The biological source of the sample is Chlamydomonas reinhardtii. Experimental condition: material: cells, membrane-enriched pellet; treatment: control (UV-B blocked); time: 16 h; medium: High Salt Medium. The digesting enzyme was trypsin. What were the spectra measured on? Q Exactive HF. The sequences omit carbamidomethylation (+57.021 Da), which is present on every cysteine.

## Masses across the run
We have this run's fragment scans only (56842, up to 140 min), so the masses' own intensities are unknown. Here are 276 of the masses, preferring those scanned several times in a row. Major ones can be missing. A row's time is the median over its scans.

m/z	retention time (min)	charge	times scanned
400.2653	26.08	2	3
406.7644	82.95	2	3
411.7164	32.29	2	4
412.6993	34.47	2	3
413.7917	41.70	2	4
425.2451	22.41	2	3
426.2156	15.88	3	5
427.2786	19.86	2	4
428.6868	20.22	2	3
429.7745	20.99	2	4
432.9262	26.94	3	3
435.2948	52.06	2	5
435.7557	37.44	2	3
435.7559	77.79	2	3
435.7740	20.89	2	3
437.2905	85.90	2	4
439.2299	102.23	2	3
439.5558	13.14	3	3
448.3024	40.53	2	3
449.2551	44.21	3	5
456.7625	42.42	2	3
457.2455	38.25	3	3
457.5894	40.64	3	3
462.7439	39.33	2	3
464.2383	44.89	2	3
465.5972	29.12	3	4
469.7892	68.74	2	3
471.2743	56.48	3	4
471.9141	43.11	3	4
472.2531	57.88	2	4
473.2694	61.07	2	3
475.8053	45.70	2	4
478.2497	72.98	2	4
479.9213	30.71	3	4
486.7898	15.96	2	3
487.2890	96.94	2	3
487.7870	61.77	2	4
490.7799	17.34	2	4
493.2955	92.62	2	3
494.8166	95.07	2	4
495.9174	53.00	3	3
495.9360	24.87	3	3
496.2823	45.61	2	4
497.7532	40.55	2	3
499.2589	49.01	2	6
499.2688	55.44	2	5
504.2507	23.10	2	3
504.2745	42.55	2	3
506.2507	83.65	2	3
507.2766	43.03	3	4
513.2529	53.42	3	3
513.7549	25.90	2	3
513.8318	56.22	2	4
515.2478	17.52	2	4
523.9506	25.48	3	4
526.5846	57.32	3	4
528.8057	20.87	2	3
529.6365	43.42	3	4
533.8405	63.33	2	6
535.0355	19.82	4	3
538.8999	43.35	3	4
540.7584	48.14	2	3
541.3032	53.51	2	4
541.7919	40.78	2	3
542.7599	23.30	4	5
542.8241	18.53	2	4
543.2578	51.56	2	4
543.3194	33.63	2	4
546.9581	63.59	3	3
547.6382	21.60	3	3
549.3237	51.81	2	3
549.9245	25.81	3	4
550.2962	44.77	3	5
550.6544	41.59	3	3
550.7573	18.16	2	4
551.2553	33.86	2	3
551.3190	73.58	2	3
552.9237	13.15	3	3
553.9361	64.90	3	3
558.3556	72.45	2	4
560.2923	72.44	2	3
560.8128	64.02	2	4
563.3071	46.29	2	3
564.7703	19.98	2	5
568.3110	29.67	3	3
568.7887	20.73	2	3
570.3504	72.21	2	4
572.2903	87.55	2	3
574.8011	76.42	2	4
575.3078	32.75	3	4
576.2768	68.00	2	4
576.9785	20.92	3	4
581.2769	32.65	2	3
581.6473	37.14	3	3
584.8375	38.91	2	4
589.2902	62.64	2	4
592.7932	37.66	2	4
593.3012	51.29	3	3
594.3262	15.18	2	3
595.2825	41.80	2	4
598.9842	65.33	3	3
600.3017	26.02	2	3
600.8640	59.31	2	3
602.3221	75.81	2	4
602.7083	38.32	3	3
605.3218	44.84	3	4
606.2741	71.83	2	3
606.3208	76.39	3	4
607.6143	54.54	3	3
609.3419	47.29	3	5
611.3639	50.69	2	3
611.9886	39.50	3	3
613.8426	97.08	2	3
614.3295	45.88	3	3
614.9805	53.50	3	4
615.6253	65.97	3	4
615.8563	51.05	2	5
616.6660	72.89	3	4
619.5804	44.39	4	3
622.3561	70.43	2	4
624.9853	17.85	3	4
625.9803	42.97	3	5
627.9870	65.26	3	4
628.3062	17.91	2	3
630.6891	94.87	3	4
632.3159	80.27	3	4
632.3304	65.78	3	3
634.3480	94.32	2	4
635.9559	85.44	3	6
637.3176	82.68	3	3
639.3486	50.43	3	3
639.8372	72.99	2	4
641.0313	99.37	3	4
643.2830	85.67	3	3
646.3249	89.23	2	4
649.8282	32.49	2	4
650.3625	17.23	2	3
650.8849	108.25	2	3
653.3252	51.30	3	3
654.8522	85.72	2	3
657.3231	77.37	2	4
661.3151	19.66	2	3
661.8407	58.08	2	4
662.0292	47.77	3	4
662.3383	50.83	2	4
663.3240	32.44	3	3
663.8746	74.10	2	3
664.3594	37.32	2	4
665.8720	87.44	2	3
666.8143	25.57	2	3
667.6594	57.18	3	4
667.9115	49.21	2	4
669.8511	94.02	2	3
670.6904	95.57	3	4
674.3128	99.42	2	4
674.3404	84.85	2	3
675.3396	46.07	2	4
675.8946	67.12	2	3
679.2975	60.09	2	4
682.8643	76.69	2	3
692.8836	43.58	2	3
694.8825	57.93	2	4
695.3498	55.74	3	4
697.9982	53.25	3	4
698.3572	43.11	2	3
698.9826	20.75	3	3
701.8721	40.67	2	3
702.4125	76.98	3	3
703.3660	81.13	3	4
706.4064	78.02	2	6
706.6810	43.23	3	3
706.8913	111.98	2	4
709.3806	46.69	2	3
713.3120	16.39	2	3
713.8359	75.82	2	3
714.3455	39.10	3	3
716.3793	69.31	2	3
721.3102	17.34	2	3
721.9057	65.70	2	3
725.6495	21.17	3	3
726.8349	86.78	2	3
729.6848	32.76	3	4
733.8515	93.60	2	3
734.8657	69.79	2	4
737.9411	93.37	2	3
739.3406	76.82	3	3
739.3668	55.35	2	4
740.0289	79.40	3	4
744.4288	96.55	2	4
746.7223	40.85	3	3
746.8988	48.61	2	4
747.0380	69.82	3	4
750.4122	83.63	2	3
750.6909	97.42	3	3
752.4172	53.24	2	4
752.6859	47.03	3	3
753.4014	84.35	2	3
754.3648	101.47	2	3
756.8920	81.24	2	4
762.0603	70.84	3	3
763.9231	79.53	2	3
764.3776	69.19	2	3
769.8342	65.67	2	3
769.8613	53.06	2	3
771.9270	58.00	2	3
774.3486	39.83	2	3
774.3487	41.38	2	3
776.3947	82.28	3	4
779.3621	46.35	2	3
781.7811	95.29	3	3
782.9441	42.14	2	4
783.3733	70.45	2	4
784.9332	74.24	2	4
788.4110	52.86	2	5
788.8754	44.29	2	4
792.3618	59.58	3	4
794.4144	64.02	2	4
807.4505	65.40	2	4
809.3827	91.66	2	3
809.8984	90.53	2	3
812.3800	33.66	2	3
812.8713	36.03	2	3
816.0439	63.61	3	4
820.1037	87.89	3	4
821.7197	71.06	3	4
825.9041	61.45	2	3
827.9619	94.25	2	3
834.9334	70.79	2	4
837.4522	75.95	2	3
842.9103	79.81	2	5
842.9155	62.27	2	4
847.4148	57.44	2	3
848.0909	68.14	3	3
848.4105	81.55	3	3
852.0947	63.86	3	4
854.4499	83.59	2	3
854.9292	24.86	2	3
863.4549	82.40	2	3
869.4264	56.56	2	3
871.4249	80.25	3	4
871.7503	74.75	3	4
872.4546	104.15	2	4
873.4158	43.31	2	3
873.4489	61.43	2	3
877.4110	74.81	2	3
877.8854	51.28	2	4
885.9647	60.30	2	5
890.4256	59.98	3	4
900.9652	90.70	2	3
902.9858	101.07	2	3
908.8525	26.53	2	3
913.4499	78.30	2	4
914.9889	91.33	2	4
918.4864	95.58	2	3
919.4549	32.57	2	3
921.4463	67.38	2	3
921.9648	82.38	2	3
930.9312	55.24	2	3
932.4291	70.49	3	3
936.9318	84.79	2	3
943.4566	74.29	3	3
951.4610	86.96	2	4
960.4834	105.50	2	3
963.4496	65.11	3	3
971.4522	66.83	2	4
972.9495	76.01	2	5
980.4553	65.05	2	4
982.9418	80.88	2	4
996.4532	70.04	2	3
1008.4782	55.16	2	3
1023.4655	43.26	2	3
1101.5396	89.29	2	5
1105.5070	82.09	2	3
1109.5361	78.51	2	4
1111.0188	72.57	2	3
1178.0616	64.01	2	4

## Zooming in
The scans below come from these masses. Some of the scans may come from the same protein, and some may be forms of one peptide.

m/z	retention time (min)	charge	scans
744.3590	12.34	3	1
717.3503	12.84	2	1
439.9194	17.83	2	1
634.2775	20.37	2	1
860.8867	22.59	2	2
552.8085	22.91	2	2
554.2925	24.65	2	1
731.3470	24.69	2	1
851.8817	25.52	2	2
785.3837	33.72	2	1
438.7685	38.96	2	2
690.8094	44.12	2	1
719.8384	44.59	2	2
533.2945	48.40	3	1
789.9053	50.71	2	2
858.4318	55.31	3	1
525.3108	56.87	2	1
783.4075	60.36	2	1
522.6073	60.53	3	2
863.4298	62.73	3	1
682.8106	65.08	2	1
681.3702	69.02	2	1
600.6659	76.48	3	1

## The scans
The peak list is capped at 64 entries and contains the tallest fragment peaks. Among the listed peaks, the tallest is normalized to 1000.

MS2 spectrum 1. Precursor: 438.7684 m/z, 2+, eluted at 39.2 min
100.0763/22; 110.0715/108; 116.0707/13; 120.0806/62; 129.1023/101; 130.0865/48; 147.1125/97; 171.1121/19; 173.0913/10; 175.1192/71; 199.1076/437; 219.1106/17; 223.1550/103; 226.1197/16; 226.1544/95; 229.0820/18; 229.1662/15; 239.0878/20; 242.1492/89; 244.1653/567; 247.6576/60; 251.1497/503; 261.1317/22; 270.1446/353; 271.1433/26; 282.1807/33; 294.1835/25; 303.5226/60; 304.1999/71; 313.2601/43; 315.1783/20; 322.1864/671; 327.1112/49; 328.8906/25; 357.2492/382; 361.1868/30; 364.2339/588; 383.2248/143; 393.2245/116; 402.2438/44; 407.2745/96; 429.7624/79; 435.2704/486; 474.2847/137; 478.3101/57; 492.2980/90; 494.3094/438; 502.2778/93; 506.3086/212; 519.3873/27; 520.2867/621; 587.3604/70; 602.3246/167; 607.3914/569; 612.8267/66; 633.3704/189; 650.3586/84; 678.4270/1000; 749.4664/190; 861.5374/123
Explained peaks: y1 +K at 147.1125; y2 +P at 244.1653; y3 +L at 357.2492; y4 +H at 494.3094; y4^2 at 247.6576; y5 +L at 607.3914; y5^2 at 304.1999; y6 +A at 678.4270; y7 +A at 749.4664; b2 +(+27.99)-VA at 199.1076; b3 +A at 270.1446; b4 +L at 383.2248; b5 +H at 520.2867; b6 +L at 633.3704; y1-H2O at 129.1023; y1-NH3 at 130.0865; y2-H2O at 226.1544; b5-H2O at 502.2778; a1 at 100.0763; a2 at 171.1121; a3 at 242.1492; precursor-H2O^2 at 429.7624; int. LH-CO at 223.1550; int. LH at 251.1497; int. ALH at 322.1864; int. LHL at 364.2339; int. AALH at 393.2245; int. ALHL at 435.2704; immonium H at 110.0715
First choice: (+27.99)-VAALHLPK [90%]

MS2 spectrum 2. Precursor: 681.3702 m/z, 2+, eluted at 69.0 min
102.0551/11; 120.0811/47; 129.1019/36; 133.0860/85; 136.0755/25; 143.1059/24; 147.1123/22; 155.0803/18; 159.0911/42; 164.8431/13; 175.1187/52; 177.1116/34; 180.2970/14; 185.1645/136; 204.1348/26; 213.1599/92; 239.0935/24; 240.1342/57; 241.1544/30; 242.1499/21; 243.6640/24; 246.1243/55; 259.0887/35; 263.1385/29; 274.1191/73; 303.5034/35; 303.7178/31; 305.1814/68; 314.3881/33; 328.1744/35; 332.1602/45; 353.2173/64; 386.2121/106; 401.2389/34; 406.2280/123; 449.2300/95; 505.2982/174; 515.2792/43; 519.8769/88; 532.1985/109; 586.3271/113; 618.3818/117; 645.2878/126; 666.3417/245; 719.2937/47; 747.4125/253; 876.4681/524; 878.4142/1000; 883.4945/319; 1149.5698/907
Explained peaks: y1 +K at 147.1123; y2 +G at 204.1348; y3 +T at 305.1814; y4 +T at 406.2280; y5 +V at 505.2982; y6 +L at 618.3818; y7 +E at 747.4125; y8 +E at 876.4681; y10 +SW at 1149.5698; b2 +VL at 213.1599; y1-H2O at 129.1019; a2 at 185.1645; int. SW-CO at 246.1243; int. SW at 274.1191; immonium E at 102.0551; immonium W at 159.0911
First choice: VLSWEELVTTGK [99%]

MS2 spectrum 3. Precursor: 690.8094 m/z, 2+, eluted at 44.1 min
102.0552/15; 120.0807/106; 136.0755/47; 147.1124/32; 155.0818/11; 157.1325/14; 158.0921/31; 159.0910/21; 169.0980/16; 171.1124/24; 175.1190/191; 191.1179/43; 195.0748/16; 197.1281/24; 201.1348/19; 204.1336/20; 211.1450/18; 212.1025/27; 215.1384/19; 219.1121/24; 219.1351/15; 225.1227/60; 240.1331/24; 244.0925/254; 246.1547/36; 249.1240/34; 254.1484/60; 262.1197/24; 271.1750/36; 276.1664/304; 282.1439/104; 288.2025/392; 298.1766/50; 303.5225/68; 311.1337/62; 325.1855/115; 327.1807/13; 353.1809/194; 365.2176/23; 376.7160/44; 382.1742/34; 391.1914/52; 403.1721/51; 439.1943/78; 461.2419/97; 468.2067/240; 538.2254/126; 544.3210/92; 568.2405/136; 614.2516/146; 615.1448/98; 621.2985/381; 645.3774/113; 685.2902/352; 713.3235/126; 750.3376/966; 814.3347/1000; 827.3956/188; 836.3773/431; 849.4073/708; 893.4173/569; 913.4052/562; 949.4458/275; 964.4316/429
Explained peaks: y1 +R at 175.1190; y2 +T at 276.1664; y3 +D at 391.1914; y4 +M(+15.99) at 538.2254; y5 +F at 685.2902; y6 +E at 814.3347; y7 +V at 913.4052; b2 +(-17.03)-QL at 225.1227; b3 +G at 282.1439; b4 +A at 353.1809; b5 +D at 468.2067; y1-NH3 at 158.0921; y5-CH4SO at 621.2985; y6-CH4SO at 750.3376; y7-CH4SO at 849.4073; y8-CH4SO at 964.4316; a2 at 197.1281; a3 at 254.1484; a4 at 325.1855; int. GAD at 244.0925; immonium E at 102.0552; immonium F at 120.0807
First choice: (-17.03)-QLGADVEFM(+15.99)DTR [99%]

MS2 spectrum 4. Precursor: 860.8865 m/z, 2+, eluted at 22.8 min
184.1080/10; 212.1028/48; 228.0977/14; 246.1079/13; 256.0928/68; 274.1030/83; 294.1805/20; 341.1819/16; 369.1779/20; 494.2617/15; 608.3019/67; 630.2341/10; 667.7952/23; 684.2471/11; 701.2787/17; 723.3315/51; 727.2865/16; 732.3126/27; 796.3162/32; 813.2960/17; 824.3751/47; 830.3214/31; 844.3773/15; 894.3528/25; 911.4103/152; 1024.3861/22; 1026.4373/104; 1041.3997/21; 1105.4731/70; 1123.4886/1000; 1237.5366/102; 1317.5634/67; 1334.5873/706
Explained peaks: y2 +FK at 294.1805; y4 +AE at 494.2617; y5 +N at 608.3019; y6 +D at 723.3315; y7 +T at 824.3751; y8 +S at 911.4103; y9 +D at 1026.4373; y10 +P at 1123.4886; y11 +N at 1237.5366; y12 +P at 1334.5873; y12^2 at 667.7952; b3 +DGT at 274.1030; y10-H2O at 1105.4731; y12-NH3 at 1317.5634; b3-H2O at 256.0928; b4-H2O at 369.1779; a3 at 246.1079; int. PN-CO at 184.1080; int. PN at 212.1028; int. PDSTDN at 630.2341
First choice: DGTLPNPDSTDNAEFK [99%]

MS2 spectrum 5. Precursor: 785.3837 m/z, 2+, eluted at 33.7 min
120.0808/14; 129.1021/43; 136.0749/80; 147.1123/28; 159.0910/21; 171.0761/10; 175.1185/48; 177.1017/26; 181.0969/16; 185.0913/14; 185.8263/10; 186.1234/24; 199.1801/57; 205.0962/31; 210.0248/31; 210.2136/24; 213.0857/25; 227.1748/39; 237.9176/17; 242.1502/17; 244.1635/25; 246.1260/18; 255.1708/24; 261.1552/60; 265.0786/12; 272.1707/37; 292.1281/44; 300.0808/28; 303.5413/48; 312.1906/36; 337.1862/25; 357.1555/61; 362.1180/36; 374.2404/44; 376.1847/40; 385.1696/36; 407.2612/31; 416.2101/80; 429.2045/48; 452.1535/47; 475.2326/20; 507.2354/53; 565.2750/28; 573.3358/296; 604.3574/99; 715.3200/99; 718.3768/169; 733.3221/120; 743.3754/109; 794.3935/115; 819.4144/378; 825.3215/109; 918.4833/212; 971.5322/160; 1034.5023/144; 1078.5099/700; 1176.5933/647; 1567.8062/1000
Explained peaks: y1 +K at 147.1123; y3 +GG at 261.1552; y4 +L at 374.2404; y8 at 718.3768; y9 +T at 819.4144; y10 +V at 918.4833; y11 +C at 1078.5099; b2 +GF at 205.0962; y1-H2O at 129.1021; y2-H2O at 186.1234; b7-H2O at 733.3221; a2 at 177.1017; int. GAL at 242.1502; immonium F at 120.0808
First choice: GFTSVCVTDTGALGGK [98%]

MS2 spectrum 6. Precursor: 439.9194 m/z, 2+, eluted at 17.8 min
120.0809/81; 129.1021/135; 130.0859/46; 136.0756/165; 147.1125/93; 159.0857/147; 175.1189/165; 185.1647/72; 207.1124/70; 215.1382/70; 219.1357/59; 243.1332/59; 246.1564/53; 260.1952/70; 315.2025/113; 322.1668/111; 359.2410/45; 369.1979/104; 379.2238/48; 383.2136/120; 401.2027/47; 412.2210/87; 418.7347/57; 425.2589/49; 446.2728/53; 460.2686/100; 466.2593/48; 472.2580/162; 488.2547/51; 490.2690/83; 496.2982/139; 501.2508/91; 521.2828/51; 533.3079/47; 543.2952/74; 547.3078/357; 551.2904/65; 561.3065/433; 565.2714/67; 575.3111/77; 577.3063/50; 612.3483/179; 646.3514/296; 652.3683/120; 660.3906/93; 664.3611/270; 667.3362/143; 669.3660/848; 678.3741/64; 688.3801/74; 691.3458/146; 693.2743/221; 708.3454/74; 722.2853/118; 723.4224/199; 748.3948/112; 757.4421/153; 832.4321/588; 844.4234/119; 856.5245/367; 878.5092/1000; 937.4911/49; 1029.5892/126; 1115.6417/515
Explained peaks: none made
First choice: unknown
Some peaks fit a peptide that may have been co-isolated: KLM(+15.99)TAPLSAELK (3+, m/z 439.92): y1 at 147.1125; y2 at 260.1952; b4 at 490.2690; y5 at 547.3078; b5 at 561.3065; y6 at 660.3906; y7 at 757.4421

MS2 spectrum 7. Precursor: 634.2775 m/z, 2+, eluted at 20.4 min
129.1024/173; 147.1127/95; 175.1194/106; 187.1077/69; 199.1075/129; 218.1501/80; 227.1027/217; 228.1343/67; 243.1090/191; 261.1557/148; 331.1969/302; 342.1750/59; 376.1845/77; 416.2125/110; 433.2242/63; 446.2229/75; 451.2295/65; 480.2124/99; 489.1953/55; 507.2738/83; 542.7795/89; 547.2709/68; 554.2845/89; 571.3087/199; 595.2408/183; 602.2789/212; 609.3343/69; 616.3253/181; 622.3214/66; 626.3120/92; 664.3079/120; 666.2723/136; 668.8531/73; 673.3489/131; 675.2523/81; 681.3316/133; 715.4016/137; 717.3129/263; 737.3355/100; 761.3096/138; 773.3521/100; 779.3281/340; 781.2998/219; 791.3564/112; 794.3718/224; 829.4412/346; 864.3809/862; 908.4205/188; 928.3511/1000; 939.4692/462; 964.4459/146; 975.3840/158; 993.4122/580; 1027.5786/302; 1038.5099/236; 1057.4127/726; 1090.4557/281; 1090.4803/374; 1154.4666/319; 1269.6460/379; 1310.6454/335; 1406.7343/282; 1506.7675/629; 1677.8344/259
Explained peaks: y1 +K at 147.1127; y2 +A at 218.1501; y4 +M(+15.99)D at 480.2124; y5 +D at 595.2408; y6 +A at 666.2723; y7 +D at 781.2998; y9 +EF at 1057.4127; y10 +P at 1154.4666; b5 at 602.2789; y1-H2O at 129.1024; y4-CH4SO at 416.2125; y9-CH4SO at 993.4122
First choice: LPEFDADM(+15.99)DAK [99%]

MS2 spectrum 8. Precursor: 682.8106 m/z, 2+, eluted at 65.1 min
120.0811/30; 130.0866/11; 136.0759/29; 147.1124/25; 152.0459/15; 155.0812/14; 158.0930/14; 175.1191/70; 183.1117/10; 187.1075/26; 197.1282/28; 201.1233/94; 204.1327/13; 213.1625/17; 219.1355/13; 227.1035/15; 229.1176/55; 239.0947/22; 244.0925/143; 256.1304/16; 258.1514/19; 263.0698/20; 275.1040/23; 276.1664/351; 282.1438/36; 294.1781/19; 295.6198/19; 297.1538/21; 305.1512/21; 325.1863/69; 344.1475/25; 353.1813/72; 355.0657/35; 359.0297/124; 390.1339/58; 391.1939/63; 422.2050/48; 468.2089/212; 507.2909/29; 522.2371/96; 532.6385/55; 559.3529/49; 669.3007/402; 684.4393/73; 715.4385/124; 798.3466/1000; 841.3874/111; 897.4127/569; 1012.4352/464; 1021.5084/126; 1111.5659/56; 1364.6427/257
Against scan 3, this peptide measures about 16.00 Da lighter. Recurring here: scan 3's b3, b4, b5, y1, y2 and y3. Shifted by that mass: scan 3's y4 to 522.2371, y5 to 669.3007, y6 to 798.3466, y7 to 897.4127.
Explained peaks: y1 +R at 175.1191; y2 +T at 276.1664; y3 +D at 391.1939; y4 +M at 522.2371; y5 +F at 669.3007; y6 +E at 798.3466; y7 +V at 897.4127; y8 +D at 1012.4352; b3 +(-17.03)-QLG at 282.1438; b4 +A at 353.1813; b5 +D at 468.2089; y1-NH3 at 158.0930; a2 at 197.1282; a4 at 325.1863; int. VE-CO at 201.1233; int. VE at 229.1176; int. GAD at 244.0925; int. DVE at 344.1475; immonium F at 120.0811
First choice: (-17.03)-QLGADVEFMDTR [99%]

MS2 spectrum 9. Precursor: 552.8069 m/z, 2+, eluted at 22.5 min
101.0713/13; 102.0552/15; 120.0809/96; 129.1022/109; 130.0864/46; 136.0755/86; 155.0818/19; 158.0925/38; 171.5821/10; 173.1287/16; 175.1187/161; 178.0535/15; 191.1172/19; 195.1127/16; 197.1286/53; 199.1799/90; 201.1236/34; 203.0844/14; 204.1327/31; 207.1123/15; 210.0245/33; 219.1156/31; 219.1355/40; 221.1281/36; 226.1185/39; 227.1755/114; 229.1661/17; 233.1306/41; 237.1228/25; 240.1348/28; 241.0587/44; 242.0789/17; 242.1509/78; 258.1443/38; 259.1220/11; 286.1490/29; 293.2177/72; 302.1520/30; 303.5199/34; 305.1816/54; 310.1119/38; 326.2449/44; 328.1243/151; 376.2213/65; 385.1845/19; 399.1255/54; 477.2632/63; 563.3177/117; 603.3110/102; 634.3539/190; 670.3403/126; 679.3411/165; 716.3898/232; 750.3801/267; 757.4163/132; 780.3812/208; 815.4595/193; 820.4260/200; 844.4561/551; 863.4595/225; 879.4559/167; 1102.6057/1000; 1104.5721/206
Explained peaks: y2 +GK at 204.1327; y3 +T at 305.1816; y4 +A at 376.2213; y5 +T at 477.2632; y7 +AM at 679.3411; y8 +A at 750.3801; y9 +L at 863.4595; b3 +AAV at 242.1509; y1-H2O at 129.1022; y1-NH3 at 130.0864
First choice: AAVLAAMTATGK [99%]

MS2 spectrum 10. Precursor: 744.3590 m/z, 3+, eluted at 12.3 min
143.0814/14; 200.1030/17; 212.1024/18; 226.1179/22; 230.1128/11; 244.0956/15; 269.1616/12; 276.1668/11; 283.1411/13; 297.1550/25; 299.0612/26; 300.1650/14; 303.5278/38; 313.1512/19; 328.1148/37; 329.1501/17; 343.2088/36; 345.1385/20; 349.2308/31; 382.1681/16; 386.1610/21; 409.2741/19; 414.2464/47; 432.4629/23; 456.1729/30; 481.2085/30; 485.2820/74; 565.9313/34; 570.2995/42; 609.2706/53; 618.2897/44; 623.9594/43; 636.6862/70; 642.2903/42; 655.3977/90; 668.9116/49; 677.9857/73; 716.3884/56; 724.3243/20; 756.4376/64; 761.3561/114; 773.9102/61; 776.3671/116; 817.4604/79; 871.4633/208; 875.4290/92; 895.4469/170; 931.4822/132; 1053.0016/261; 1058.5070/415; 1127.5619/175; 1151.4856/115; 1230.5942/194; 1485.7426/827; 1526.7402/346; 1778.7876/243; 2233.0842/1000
Explained peaks: y3 +PAR at 343.2088; y4 +A at 414.2464; y5 +A at 485.2820; y7 +GI at 655.3977; y8 +T at 756.4376; y9 +D at 871.4633; b10^2 at 481.2085
First choice: M(+15.99)NKDEAAGGAAAQQDTGIAAPAR isolated at M+1 [90%]

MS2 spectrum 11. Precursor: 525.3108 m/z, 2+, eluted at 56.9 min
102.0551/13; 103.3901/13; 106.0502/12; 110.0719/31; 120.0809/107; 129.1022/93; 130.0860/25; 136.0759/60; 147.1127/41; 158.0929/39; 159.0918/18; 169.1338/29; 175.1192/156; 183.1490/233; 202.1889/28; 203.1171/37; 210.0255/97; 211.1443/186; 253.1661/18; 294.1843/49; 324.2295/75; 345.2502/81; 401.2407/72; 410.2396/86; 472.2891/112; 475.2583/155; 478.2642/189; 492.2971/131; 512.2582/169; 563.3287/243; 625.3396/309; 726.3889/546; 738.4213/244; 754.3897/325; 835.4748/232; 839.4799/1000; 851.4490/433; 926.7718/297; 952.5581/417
Explained peaks: y1 +R at 175.1192; y4 +FVA at 492.2971; y5 +A at 563.3287; y6 +Y at 726.3889; y7 +I at 839.4799; y8 +L at 952.5581; b2 +PL at 211.1443; b3 +I at 324.2295; y1-NH3 at 158.0929; y4-NH3 at 475.2583; a2 at 183.1490; immonium F at 120.0809; immonium Y at 136.0759
First choice: PLIYAFVAR [99%]

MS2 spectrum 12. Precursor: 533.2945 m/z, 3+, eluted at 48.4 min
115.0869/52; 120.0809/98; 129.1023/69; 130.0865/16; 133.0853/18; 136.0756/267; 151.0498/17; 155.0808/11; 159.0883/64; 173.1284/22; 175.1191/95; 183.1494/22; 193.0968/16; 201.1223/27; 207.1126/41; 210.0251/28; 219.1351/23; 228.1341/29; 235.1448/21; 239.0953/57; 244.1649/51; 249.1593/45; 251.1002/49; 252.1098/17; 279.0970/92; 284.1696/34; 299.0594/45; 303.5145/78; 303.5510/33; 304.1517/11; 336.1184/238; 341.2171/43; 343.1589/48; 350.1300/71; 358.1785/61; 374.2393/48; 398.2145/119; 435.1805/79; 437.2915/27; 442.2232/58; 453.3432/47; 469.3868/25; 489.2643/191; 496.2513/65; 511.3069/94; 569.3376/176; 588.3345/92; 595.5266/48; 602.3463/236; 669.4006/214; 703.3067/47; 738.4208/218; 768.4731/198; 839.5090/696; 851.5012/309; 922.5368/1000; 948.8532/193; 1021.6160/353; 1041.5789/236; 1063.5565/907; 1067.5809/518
Explained peaks: y2 +HK at 284.1696; y3 +N at 398.2145; y4 +I at 511.3069; y6 +NL at 738.4208; y7 +I at 851.5012; y8 +A at 922.5368; y9 +V at 1021.6160; y1-H2O at 129.1023; y1-NH3 at 130.0865; a2 at 115.0869; int. YGD at 336.1184; int. INL at 341.2171; immonium Y at 136.0756
First choice: AAYGDVVAINLINHK [99%]

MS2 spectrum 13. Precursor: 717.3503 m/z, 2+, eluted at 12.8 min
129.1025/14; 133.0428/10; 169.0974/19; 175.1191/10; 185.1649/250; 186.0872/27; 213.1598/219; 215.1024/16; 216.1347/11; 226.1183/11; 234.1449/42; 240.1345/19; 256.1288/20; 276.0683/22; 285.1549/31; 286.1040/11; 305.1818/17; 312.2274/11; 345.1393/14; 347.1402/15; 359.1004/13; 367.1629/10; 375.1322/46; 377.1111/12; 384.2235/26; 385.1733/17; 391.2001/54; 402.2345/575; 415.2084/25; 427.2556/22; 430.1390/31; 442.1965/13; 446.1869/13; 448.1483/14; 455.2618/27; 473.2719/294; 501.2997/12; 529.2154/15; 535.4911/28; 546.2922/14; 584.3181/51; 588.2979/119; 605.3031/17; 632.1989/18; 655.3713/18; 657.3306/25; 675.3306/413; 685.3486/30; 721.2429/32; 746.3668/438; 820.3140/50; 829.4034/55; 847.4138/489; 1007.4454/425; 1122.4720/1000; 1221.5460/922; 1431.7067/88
Explained peaks: y2 +SK at 234.1449; y3 +A at 305.1818; y4 +P at 402.2345; y5 +A at 473.2719; y6 +D at 588.2979; y7 +S at 675.3306; y8 +A at 746.3668; y9 +T at 847.4138; y10 +C at 1007.4454; y11 +D at 1122.4720; y12 +V at 1221.5460; b2 +VI at 213.1598; b3 +V at 312.2274; b4 +D at 427.2556; y1-H2O at 129.1025; y2-H2O at 216.1347; y4-H2O at 384.2235; y5-H2O at 455.2618; y9-H2O at 829.4034; y9-H2O^2 at 415.2084; a2 at 185.1649; int. AP at 169.0974; int. VD at 215.1024; int. APA at 240.1345; int. PAS at 256.1288; int. ASDA at 345.1393; int. DCT-H2O at 359.1004; int. VDC at 375.1322; int. DCT at 377.1111; int. DCTA at 448.1483; immonium C(cam) at 133.0428
First choice: VIVDCTASDAPASK [99%]

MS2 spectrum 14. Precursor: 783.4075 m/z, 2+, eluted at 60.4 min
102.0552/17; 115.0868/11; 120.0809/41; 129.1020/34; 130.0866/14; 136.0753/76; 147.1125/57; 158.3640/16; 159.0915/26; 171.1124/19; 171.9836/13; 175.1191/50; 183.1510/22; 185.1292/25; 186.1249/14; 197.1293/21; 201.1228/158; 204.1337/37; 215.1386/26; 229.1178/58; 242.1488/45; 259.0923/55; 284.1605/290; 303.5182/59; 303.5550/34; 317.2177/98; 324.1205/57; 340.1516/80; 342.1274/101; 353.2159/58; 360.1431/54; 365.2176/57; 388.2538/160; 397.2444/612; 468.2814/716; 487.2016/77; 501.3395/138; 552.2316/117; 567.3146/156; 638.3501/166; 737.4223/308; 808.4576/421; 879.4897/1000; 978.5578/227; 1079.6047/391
Explained peaks: y1 +K at 147.1125; y5 at 567.3146; y6 +A at 638.3501; y7 +V at 737.4223; y8 +A at 808.4576; y9 +A at 879.4897; y10 +V at 978.5578; y11 +T at 1079.6047; b2 +EV at 229.1178; b4 +EE at 487.2016; y1-H2O at 129.1020; y1-NH3 at 130.0866; b3-H2O at 340.1516; a1 at 102.0552; a2 at 201.1228; int. VA at 171.1124; int. VAA at 242.1488; int. EE at 259.0923; immonium Y at 136.0753
First choice: EVEETVAAVASAYVK [98%]

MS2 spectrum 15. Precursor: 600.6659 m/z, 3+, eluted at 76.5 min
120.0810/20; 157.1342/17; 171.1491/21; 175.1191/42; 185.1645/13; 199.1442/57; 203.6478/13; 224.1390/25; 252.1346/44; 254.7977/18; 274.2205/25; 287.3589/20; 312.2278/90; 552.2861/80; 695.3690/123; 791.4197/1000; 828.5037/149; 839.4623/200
Explained peaks: none made
First choice: no reliable match

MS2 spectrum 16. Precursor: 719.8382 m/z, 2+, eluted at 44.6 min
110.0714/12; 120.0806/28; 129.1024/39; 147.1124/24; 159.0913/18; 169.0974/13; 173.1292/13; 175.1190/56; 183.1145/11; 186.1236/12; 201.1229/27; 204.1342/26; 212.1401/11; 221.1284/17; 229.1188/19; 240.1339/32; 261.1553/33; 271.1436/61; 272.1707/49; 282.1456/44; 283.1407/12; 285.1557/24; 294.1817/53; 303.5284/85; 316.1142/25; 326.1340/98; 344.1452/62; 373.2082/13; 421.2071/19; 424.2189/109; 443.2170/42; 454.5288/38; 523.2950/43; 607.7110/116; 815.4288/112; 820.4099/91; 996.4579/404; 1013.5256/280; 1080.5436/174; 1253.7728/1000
Explained peaks: y1 +K at 147.1124; y2 +G at 204.1342; y3 +G at 261.1553; y4 +Y at 424.2189; y5 +V at 523.2950; y10 at 996.4579; b2 +(+27.99)-IS at 229.1188; b3 +D at 344.1452; b4 +V at 443.2170; y1-H2O at 129.1024; y2-H2O at 186.1236; b3-H2O at 326.1340; a2 at 201.1229; int. DAE at 316.1142
First choice: (+27.99)-ISDVASDAEVYGGK [90%]

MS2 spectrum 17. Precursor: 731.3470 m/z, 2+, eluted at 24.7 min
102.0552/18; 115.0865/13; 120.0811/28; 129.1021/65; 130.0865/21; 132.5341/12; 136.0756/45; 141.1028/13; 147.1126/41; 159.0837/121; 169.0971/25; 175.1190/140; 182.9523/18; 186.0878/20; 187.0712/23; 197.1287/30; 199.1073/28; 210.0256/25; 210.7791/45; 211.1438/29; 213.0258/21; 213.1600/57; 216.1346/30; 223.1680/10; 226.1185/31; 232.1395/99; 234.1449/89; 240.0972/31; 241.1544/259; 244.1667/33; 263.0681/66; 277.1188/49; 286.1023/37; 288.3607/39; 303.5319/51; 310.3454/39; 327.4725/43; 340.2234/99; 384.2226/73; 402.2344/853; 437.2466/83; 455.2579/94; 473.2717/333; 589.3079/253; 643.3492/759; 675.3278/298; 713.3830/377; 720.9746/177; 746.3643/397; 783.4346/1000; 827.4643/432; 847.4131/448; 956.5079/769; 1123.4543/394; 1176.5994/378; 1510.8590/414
Against scan 13, the neutral mass is about 27.99 Da heavier. Shared peaks include scan 13's y2, y4, y5, y7, y8 and y9. Moved by the same mass: scan 13's b2 to 241.1544, b3 to 340.2234.
Explained peaks: y1 +K at 147.1126; y2 +S at 234.1449; y4 +PA at 402.2344; y5 +A at 473.2717; y7 +SD at 675.3278; y8 +A at 746.3643; y9 +T at 847.4131; b2 +(+27.99)-VI at 241.1544; b3 +V at 340.2234; y1-H2O at 129.1021; y1-NH3 at 130.0865; y2-H2O at 216.1346; y4-H2O at 384.2226; a2 at 213.1600
First choice: (+27.99)-VIVDCTASDAPASK [90%]

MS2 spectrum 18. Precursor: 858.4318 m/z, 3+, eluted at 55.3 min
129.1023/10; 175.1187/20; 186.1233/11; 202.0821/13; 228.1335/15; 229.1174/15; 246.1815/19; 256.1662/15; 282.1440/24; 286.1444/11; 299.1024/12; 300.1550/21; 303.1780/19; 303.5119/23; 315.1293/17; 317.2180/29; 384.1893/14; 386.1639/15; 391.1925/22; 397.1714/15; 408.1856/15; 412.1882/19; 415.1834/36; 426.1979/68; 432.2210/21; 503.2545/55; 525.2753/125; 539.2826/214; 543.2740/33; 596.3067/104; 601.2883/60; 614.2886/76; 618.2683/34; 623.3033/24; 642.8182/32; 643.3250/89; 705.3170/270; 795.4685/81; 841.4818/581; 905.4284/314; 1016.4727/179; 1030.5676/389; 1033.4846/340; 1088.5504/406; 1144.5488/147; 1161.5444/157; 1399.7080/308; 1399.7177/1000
Explained peaks: y1 +R at 175.1187; y5 at 643.3250; y9 at 1088.5504; y12 +PVD at 1399.7080; b2 +(+27.99)-LS at 229.1174; b3 +A at 300.1550; b4 +D at 415.1834; b6 +QA at 614.2886; y11-H2O^2 at 642.8182; b3-H2O at 282.1440; b4-H2O at 397.1714
First choice: (+27.99)-LSADQAAYINVPVDGPYKPAHYR [30%]; alternatively LS(+27.99)ADQAAYINVPVDGPYKPAHYR [5%]; alternatively none of these [65%]

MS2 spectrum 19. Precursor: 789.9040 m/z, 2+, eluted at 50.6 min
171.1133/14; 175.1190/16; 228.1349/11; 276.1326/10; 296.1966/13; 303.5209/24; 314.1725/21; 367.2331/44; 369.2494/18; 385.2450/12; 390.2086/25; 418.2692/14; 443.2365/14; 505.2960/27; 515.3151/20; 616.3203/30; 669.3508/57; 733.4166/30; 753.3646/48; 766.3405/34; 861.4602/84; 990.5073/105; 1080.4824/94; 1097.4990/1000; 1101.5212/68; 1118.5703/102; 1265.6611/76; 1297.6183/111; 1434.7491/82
Explained peaks: y4 at 418.2692; y5 +S at 505.2960; y8 +EVQ at 861.4602; y9 +E at 990.5073; y10 +Q at 1118.5703; y11 +F at 1265.6611; b3 +IAE at 314.1725; y6-NH3 at 616.3203; y10-NH3 at 1101.5212; b4-H2O at 443.2365
First choice: IAEFQEEVQSLASK [90%]

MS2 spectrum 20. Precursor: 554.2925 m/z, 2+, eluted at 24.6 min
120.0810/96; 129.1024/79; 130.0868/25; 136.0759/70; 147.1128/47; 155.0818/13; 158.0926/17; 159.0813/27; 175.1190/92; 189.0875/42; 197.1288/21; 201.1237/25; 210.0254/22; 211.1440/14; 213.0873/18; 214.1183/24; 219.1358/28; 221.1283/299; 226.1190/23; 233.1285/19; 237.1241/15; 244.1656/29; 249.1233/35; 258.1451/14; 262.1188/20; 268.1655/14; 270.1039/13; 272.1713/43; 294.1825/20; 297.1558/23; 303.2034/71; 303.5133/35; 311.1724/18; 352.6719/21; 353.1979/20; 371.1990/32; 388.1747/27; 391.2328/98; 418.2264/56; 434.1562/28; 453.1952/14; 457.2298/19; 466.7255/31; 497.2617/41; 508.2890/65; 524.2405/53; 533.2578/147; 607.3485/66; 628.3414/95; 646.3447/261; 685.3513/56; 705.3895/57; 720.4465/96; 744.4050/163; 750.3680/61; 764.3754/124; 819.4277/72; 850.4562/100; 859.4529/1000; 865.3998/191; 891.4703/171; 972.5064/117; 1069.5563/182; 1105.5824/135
Explained peaks: y1 +K at 147.1128; y3 +GV at 303.2034; y4 +D at 418.2264; y5 +D at 533.2578; y6 +I at 646.3447; y9 +GGV at 859.4529; b2 +TF at 249.1233; y1-H2O at 129.1024; y1-NH3 at 130.0868; a2 at 221.1283; int. GGV at 214.1183; int. FGG at 262.1188; immonium F at 120.0810
First choice: TFGGVIDDGVK [90%]

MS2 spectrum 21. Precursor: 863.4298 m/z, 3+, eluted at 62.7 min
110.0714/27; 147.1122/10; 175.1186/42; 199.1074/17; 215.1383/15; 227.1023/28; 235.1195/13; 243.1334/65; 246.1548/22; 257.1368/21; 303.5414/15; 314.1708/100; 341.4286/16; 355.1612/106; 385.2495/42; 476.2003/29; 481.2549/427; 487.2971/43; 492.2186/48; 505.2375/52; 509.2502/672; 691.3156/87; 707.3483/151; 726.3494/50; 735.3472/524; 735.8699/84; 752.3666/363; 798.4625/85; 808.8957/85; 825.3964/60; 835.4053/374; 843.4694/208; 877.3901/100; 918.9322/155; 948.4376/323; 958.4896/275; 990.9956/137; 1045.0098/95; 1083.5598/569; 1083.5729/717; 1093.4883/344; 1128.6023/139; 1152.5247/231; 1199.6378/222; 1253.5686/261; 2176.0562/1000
Explained peaks: y1 +R at 175.1186; y9 at 1083.5729; y14^2 at 808.8957; y16^2 +GY at 918.9322; y19 +PEL at 2176.0562; b2 +LE at 243.1334; b3 +A at 314.1708; y13-H2O^2 at 726.3494; a2 at 215.1383
First choice: LEAVPELGYFPSSDPPRGEVCIR [80%]; alternatively none of these [20%]
Likely co-fragmented peptide: VIGQEAAVDAVADAIQR (2+, m/z 863.46): y4 at 487.2971; y8 at 843.4694; y9 at 958.4896; y11 at 1128.6023; y12 at 1199.6378

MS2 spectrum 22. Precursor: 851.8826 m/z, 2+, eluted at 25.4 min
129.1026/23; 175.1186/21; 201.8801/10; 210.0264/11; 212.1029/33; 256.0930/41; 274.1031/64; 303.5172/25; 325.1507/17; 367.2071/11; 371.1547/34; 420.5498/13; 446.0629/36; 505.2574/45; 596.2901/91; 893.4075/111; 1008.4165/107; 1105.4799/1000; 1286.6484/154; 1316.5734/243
Explained peaks: y8 at 893.4075; y9 +D at 1008.4165; y10 +P at 1105.4799; y12 +PN at 1316.5734; b3 +DGT at 274.1031; y1-H2O at 129.1026; b3-H2O at 256.0930; int. PN at 212.1029
First choice: DGTLPNPDSTD(-18.01)NAEFK [20%]; alternatively DGTLPNPDS(-18.01)TDNAEFK [5%]; alternatively none of these [75%]

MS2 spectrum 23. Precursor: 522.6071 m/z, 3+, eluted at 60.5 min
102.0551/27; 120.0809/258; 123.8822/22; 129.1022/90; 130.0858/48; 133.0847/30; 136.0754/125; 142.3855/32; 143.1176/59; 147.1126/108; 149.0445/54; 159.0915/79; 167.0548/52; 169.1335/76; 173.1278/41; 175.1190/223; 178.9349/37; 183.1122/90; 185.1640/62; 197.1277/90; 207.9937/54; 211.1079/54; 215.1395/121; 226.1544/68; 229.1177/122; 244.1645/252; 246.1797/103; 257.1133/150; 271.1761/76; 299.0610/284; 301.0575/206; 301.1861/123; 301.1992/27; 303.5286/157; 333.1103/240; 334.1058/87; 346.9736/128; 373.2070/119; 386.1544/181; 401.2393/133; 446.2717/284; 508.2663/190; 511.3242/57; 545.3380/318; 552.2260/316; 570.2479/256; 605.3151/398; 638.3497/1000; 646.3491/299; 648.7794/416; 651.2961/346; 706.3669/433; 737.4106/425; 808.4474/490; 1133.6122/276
The same neutral mass as scan 14, at another charge and at about the same time. The peaks in common include scan 14's b2, y1, y6, y7 and y8.
Explained peaks: y1 +K at 147.1126; y2 +V at 246.1797; y6 at 638.3497; y7 +V at 737.4106; y8 +A at 808.4474; b2 +EV at 229.1177; y1-H2O at 129.1022; y1-NH3 at 130.0858; b2-H2O at 211.1079; b5-H2O at 570.2479; a1 at 102.0551; immonium Y at 136.0754
First choice: EVEETVAAVASAYVK [90%]

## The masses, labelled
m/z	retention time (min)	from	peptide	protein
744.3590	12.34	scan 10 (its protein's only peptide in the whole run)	M(+15.99)NKDEAAGGAAAQQDTGIAAPAR isolated at M+1	SEC7 domain-containing protein (A0A2K3DE29) (rests on one peptide)
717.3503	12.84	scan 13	VIVDCTASDAPASK	ACT domain-containing protein (A0A2K3CNJ5)
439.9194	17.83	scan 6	unassigned	-
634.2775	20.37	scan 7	LPEFDADM(+15.99)DAK	ACT domain-containing protein (A0A2K3CNJ5)
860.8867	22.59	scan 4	DGTLPNPDSTDNAEFK	Adenosylhomocysteinase (A8IXE0)
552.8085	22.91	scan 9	AAVLAAMTATGK	Long-chain-fatty-acid--CoA ligase (A8JH58)
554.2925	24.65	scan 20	TFGGVIDDGVK	SAC domain-containing protein (A0A2K3DDN4)
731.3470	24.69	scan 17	(+27.99)-VIVDCTASDAPASK	ACT domain-containing protein (A0A2K3CNJ5)
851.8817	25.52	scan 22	DGTLPNPDSTD(-18.01)NAEFK (only a guess)	Adenosylhomocysteinase (A8IXE0), if the peptide is right
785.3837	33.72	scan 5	GFTSVCVTDTGALGGK	Inosine-5'-monophosphate dehydrogenase (A8JAP7)
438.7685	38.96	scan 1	(+27.99)-VAALHLPK	Adenosylhomocysteinase (A8IXE0)
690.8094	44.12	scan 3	(-17.03)-QLGADVEFM(+15.99)DTR	ACT domain-containing protein (A0A2K3CNJ5)
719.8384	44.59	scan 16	(+27.99)-ISDVASDAEVYGGK	ACT domain-containing protein (A0A2K3CNJ5)
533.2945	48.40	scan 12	AAYGDVVAINLINHK	SAC domain-containing protein (A0A2K3DDN4)
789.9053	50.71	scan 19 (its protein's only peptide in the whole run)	IAEFQEEVQSLASK	Uncharacterized protein (A8HQP3) (rests on one peptide)
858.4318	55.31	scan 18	(+27.99)-LSADQAAYINVPVDGPYKPAHYR (only a guess)	Adenosylhomocysteinase (A8IXE0), if the peptide is right
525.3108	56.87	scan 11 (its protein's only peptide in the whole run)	PLIYAFVAR	Uncharacterized protein (A8IT75) (rests on one peptide)
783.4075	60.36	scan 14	EVEETVAAVASAYVK	Long-chain-fatty-acid--CoA ligase (A8JH58)
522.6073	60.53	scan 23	EVEETVAAVASAYVK	Long-chain-fatty-acid--CoA ligase (A8JH58)
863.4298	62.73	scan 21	LEAVPELGYFPSSDPPRGEVCIR (uncertain)	Long-chain-fatty-acid--CoA ligase (A8JH58), if the peptide is right
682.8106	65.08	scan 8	(-17.03)-QLGADVEFMDTR	ACT domain-containing protein (A0A2K3CNJ5)
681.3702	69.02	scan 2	VLSWEELVTTGK	Long-chain-fatty-acid--CoA ligase (A8JH58)
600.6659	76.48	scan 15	unassigned	-

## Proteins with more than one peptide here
- Scans 1 and 4: 2 peptides of Adenosylhomocysteinase (CHLRE_03g204250v5, A8IXE0). These scans cover residues 159-174 and 445-452 of its 483 residues. Scans 18 and 22 may belong here too.
- Scans 2, 9, 14 and 23: 3 peptides of Long-chain-fatty-acid--CoA ligase (CHLRE_03g182050v5, A8JH58). These scans cover residues 72-86, 191-202 and 587-598 of its 667 residues. Scan 21 may belong here too.
- Scans 3, 7, 8, 13, 16 and 17: 4 peptides of ACT domain-containing protein (CHLRE_18g749447v5, A0A2K3CNJ5). These scans cover residues 231-242, 390-403, 651-664 and 823-833 of its 923 residues.
- Scans 12 and 20: 2 peptides of SAC domain-containing protein (CHLRE_09g388750v5, A0A2K3DDN4). These scans cover residues 307-321 and 483-493 of its 640 residues.